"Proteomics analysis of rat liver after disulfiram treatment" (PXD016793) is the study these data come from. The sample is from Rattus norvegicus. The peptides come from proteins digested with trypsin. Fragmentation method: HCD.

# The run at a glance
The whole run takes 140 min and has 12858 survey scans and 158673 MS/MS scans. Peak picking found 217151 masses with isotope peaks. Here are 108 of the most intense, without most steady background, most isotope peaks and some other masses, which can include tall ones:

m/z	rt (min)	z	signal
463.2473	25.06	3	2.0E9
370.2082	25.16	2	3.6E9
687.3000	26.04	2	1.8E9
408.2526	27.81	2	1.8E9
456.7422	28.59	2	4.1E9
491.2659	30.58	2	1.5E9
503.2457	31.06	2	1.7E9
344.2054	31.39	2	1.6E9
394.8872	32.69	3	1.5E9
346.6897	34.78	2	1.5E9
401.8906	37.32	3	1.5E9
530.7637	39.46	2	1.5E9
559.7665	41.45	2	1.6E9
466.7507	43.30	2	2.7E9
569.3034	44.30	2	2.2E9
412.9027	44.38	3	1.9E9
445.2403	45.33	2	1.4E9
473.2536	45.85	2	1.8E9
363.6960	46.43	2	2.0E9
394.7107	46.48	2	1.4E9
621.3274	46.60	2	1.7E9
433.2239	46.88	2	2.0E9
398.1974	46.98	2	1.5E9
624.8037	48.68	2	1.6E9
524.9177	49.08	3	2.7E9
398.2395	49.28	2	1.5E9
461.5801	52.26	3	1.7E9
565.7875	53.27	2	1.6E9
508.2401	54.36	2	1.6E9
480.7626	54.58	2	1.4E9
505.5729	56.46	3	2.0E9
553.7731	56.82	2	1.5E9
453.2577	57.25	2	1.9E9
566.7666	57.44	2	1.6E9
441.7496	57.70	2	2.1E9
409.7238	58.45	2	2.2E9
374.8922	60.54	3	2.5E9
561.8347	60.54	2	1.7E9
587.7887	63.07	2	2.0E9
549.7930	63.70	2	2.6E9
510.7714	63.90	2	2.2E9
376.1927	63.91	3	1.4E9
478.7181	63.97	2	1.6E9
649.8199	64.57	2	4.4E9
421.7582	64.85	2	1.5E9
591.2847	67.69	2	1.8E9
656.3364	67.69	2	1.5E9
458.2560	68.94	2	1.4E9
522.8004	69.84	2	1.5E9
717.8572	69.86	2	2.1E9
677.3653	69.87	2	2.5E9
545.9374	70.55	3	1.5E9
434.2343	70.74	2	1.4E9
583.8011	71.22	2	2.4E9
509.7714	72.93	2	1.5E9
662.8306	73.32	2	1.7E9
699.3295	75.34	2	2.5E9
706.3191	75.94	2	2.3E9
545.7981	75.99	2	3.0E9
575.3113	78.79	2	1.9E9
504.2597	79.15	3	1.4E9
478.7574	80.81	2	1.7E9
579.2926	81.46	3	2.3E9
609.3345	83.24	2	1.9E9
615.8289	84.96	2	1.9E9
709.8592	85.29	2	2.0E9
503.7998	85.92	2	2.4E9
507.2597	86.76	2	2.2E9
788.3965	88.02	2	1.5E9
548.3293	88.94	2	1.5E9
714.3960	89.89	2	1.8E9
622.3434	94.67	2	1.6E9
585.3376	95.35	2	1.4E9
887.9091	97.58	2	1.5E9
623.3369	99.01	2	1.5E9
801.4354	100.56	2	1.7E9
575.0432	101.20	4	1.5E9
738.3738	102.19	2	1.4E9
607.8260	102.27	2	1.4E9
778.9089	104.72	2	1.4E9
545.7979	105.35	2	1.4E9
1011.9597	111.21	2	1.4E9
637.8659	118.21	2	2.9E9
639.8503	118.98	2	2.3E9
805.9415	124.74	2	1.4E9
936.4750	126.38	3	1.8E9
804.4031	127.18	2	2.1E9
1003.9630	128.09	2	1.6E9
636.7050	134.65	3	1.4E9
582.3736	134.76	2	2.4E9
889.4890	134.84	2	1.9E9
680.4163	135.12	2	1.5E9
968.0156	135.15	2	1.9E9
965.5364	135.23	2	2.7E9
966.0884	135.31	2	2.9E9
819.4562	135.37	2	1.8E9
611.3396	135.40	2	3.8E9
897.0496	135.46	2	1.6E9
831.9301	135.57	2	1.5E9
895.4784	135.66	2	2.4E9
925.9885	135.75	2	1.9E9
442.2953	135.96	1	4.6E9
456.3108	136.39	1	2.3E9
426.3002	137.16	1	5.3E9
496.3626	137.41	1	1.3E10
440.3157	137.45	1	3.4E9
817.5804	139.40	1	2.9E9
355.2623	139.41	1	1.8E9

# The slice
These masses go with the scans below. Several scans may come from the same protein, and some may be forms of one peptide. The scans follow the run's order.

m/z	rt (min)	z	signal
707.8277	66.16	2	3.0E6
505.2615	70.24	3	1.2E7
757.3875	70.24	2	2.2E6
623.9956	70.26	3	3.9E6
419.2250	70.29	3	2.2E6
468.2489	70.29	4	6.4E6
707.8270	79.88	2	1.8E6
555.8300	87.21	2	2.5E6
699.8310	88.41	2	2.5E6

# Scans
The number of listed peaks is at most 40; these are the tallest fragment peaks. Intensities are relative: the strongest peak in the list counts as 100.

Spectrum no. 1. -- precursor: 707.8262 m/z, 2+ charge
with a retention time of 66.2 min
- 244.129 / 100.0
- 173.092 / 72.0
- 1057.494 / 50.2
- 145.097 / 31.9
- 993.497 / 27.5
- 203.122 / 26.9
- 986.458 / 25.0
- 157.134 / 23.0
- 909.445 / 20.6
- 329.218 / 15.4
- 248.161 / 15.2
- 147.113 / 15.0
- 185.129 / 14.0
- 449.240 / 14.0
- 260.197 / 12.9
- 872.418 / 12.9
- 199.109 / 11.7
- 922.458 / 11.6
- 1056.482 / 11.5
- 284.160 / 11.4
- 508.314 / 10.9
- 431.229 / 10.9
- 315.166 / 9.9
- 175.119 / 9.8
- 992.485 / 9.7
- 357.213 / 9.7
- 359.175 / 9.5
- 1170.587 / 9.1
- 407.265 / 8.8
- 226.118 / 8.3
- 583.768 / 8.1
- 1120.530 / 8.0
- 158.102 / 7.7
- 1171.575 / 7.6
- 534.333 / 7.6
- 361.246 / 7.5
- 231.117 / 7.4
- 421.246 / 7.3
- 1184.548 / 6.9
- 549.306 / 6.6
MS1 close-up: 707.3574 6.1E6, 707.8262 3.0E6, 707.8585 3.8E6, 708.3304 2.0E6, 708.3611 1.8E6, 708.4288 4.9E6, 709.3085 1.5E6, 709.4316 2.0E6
Proposed peptide: MVQM[Oxidation]SIC[Carbamidomethyl]SSLSR - 90%
Ions assigned:
175.119 → y1 +R
549.306 → y5
909.445 → y8 +SIC[Carbamidomethyl]
1056.482 → y9 +M[Oxidation]
1184.548 → y10 +Q
231.117 → b2 +MV
359.175 → b3 +Q
992.485 → y9-CH4SO
583.768 → y10-H2O^2
203.122 → a2
Probable co-eluting peptide: TAAIANSM[Oxidation]NYLTK, charge 2, m/z 707.36; its peaks: y1 147.113, b2 173.092, b3 244.129, y2 248.161, b4 357.213, y3 361.246, y7 872.418, y8 986.458, y9 1057.494, y10 1170.587

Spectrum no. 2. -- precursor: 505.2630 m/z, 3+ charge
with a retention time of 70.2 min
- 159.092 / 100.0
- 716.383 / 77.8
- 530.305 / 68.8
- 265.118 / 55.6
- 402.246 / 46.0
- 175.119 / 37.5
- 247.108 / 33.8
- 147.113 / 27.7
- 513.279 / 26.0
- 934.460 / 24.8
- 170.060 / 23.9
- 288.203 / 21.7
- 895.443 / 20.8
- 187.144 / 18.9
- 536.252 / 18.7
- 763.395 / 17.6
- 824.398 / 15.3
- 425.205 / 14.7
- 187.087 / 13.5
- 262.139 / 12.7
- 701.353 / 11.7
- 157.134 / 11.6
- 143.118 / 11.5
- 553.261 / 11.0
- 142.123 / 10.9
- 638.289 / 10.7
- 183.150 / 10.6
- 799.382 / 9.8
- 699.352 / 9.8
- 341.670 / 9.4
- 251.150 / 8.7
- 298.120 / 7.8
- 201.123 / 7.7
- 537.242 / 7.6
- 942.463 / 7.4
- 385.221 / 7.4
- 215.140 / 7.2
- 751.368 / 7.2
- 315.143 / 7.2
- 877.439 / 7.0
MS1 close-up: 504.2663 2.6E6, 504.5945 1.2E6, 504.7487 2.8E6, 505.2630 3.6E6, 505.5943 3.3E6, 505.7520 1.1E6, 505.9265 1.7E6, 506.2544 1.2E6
Proposed peptide: LTDIHGNPLQYDK - 90%
Ions assigned:
147.113 → y1 +K
262.139 → y2 +D
425.205 → y3 +Y
553.261 → y4 +Q
763.395 → y6 +PL
877.439 → y7 +N
934.460 → y8 +G
215.140 → b2 +LT
751.368 → b7
187.144 → a2

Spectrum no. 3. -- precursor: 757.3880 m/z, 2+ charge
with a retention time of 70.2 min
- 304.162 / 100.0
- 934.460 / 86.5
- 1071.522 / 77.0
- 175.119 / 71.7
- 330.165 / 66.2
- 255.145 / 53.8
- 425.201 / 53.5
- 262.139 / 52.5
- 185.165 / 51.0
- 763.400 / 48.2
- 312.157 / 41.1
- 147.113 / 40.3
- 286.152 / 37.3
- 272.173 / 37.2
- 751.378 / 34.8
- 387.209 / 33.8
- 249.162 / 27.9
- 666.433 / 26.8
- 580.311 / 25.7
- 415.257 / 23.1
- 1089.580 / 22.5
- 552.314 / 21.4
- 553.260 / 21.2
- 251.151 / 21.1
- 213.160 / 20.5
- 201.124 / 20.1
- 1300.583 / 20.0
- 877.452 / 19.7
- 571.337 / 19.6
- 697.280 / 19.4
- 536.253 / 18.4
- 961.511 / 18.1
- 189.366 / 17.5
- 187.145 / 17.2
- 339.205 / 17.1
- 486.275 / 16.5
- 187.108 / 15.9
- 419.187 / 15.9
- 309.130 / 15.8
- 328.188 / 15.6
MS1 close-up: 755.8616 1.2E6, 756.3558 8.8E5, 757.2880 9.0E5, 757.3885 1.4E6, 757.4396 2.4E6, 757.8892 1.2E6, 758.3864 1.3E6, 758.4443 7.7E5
Same neutral mass as scan 2, at another charge and at about the same time. The peaks in common include scan 2's b7, y1, y2, y3, y4, y6, y7 and y8.
Proposed peptide: LTDIHGNPLQYDK - 99%
Ions assigned:
147.113 → y1 +K
262.139 → y2 +D
425.201 → y3 +Y
553.260 → y4 +Q
763.400 → y6 +PL
877.452 → y7 +N
934.460 → y8 +G
1071.522 → y9 +H
330.165 → b3 +LTD
580.311 → b5 +IH
751.378 → b7 +GN
961.511 → b9 +PL
1089.580 → b10 +Q
312.157 → b3-H2O
187.145 → a2
552.314 → a5
251.151 → int IH
309.130 → int HGN
339.205 → int PLQ

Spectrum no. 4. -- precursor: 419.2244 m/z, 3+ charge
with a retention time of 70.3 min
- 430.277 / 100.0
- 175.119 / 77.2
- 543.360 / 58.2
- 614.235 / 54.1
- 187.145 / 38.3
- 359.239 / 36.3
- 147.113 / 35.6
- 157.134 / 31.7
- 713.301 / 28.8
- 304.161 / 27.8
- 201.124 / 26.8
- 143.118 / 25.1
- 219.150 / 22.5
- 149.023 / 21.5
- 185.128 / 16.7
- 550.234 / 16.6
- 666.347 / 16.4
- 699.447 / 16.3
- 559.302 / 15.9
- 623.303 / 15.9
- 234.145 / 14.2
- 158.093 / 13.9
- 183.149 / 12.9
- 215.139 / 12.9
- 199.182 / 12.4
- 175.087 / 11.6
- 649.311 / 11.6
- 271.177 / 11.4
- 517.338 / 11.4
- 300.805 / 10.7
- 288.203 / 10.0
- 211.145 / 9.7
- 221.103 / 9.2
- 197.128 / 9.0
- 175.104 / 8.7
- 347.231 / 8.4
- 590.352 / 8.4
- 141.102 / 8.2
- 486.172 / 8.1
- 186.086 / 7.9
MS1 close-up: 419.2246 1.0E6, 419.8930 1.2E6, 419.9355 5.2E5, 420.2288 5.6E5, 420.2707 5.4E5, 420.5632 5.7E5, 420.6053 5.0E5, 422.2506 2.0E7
Proposed peptide: HM[Oxidation]NSAGVLAALR - 99%
Ions assigned:
175.119 → y1 +R
288.203 → y2 +L
359.239 → y3 +A
430.277 → y4 +A
543.360 → y5 +L
699.447 → y7 +GV
486.172 → b4
614.235 → b6 +AG
713.301 → b7 +V
158.093 → y1-NH3
271.177 → y2-NH3
221.103 → b2-CH4SO
550.234 → b6-CH4SO
157.134 → int LA-CO
185.128 → int LA

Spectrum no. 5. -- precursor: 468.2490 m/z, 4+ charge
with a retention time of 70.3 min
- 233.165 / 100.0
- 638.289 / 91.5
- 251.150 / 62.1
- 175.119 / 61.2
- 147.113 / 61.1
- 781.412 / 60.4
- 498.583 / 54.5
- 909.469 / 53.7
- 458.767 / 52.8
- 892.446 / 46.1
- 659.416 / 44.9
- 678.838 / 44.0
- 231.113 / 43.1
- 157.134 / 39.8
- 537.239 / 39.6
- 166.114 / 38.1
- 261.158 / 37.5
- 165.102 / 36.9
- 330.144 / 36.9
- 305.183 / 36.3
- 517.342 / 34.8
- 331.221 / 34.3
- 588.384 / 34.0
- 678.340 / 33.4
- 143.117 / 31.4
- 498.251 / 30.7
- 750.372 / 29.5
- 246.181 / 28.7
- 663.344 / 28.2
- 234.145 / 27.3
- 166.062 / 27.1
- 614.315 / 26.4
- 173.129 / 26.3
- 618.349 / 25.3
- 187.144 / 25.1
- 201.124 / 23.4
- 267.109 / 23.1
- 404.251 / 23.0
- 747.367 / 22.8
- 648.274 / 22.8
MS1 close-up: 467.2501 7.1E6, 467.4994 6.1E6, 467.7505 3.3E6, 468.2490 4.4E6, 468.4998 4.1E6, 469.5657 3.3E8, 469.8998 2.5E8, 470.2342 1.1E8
Relative to scan 2, the neutral mass is about 356.20 Da heavier. The peaks in common include scan 2's y1. Moved by the same mass: that scan's y2 to 618.349 (y5 here), y3 to 781.412 (y6 here), y4 to 909.469 (y7 here).
Proposed peptide: LTDIHGNPLQYDKEVK - 90%
Ions assigned:
147.113 → y1 +K
246.181 → y2 +V
618.349 → y5 +DKE
781.412 → y6 +Y
909.469 → y7 +Q
892.446 → y7-NH3
187.144 → a2

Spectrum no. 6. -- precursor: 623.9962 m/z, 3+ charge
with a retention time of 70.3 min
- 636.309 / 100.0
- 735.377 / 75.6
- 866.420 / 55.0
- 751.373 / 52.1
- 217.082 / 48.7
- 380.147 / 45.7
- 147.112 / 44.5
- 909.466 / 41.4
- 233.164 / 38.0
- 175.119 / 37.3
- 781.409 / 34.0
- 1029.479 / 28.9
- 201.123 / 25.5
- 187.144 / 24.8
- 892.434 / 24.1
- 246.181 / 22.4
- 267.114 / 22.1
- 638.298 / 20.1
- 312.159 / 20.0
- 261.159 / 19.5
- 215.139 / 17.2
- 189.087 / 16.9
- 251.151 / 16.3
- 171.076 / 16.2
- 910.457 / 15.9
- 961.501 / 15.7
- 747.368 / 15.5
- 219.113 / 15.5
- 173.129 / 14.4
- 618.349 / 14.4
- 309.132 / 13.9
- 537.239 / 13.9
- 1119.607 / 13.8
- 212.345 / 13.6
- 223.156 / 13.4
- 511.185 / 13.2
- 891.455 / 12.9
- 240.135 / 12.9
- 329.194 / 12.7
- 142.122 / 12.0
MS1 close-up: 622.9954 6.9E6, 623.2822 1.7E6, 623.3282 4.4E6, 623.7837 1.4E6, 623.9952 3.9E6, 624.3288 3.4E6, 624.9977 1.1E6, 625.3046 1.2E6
Same neutral mass as scan 5, in a different charge state and at about the same time. The peaks in common include scan 5's y1, y2, y5, y6 and y7.
Proposed peptide: LTDIHGNPLQYDKEVK - 90%
Ions assigned:
147.112 → y1 +K
246.181 → y2 +V
618.349 → y5 +DKE
781.409 → y6 +Y
909.466 → y7 +Q
1119.607 → y9 +PL
215.139 → b2 +LT
751.373 → b7
961.501 → b9 +PL
891.455 → y7-H2O
892.434 → y7-NH3
312.159 → b3-H2O
187.144 → a2
309.132 → int HGN
Probable co-eluting peptide: TDYMVGSYGPR, charge 2, m/z 623.28; its peaks: y1 175.119, b2 217.082, y3 329.194, b3 380.147, b4 511.185, y6 636.309, y7 735.377, y8 866.420, y9 1029.479

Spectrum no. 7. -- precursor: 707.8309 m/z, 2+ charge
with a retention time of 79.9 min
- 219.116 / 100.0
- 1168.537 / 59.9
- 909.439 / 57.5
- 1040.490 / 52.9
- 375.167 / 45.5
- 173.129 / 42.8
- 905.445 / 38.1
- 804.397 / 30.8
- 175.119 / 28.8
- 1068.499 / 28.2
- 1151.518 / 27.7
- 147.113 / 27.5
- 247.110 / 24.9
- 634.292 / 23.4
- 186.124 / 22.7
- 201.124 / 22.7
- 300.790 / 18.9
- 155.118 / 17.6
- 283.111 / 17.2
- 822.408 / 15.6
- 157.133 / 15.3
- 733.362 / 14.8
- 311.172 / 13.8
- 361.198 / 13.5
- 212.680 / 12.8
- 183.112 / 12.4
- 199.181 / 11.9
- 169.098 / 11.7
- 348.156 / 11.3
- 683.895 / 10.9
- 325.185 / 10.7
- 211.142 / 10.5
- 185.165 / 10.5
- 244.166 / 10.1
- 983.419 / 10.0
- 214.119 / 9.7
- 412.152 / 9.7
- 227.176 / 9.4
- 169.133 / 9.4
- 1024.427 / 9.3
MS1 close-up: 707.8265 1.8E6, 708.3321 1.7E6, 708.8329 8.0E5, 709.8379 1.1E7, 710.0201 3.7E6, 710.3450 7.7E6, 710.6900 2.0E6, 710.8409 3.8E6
Proposed peptide: M[Oxidation]VQMSIC[Carbamidomethyl]SSLSR - 90%
Ions assigned:
175.119 → y1 +R
822.408 → y7
909.439 → y8 +S
1040.490 → y9 +M
1168.537 → y10 +Q
247.110 → b2 +M[Oxidation]V
375.167 → b3 +Q
804.397 → y7-H2O
1151.518 → y10-NH3
183.112 → b2-CH4SO
311.172 → b3-CH4SO
219.116 → a2
173.129 → int SI-CO
201.124 → int SI

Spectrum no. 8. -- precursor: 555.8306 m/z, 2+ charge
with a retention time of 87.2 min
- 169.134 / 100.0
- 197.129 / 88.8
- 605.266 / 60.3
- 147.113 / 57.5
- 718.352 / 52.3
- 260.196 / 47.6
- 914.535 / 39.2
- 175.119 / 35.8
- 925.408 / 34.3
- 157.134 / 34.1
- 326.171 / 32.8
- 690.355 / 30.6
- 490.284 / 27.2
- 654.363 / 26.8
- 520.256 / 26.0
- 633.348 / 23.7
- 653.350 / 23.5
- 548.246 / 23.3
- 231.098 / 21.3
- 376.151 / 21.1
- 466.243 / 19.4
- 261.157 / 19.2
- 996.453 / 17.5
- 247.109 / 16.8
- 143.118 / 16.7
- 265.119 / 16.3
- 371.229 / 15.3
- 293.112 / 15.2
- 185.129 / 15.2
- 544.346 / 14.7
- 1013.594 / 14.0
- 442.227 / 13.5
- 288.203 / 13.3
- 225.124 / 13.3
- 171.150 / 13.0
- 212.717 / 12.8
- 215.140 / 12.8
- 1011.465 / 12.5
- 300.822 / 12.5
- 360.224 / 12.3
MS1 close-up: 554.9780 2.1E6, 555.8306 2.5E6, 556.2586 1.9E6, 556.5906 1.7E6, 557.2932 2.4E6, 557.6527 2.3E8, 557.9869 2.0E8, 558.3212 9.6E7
Proposed peptide: PVEIQALVNK - 99%
Ions assigned:
147.113 → y1 +K
261.157 → y2 +N
360.224 → y3 +V
544.346 → y5 +AL
914.535 → y8 +EIQ
1013.594 → y9 +V
197.129 → b2 +PV
326.171 → b3 +E
169.134 → a2
442.227 → int EIQA

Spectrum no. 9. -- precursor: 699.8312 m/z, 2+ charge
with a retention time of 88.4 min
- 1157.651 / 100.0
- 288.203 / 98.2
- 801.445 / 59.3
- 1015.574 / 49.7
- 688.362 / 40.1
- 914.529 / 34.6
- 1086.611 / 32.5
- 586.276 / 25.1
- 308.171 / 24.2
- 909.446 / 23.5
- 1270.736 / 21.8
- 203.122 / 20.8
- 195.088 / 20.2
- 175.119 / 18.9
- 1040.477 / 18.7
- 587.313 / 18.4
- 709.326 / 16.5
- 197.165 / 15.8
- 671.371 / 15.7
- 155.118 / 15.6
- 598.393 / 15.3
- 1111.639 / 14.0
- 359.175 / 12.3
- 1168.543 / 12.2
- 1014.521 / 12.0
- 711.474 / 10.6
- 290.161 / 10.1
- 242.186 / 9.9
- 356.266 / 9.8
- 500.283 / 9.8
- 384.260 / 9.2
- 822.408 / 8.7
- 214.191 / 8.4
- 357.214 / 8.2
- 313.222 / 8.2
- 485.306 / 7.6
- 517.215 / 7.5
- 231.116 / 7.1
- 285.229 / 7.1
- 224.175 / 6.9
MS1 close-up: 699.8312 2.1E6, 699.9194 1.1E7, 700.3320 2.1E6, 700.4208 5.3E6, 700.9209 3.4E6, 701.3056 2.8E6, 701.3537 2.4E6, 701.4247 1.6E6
Compared with scan 1, the neutral mass is about 15.99 Da lighter. Shared peaks include scan 1's b2, b3, y1 and y8. Shifted by that mass: that scan's y9 to 1040.477, y10 to 1168.543.
Proposed peptide: MVQMSIC[Carbamidomethyl]SSLSR - 99%
Ions assigned:
175.119 → y1 +R
709.326 → y6
822.408 → y7 +I
909.446 → y8 +S
1040.477 → y9 +M
1168.543 → y10 +Q
231.116 → b2 +MV
359.175 → b3 +Q
203.122 → a2

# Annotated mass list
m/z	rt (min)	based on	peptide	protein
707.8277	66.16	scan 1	MVQM[Oxidation]SIC[Carbamidomethyl]SSLSR	Bpnt1
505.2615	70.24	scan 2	LTDIHGNPLQYDK	Bpnt1
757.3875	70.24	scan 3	LTDIHGNPLQYDK	Bpnt1
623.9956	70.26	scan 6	LTDIHGNPLQYDKEVK	Bpnt1
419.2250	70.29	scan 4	HM[Oxidation]NSAGVLAALR	Bpnt1
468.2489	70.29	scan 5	LTDIHGNPLQYDKEVK	Bpnt1
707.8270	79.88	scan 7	M[Oxidation]VQMSIC[Carbamidomethyl]SSLSR	Bpnt1
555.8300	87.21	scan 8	PVEIQALVNK	Lyrm4
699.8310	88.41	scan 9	MVQMSIC[Carbamidomethyl]SSLSR	Bpnt1

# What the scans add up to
- Scans 1, 2, 3, 4, 5, 6, 7 and 9: 4 peptides of 3'(2'),5'-bisphosphate nucleotidase 1 (Bpnt1, Q9Z1N4). These scans cover residues 53-64 and 262-289 of its 308 residues.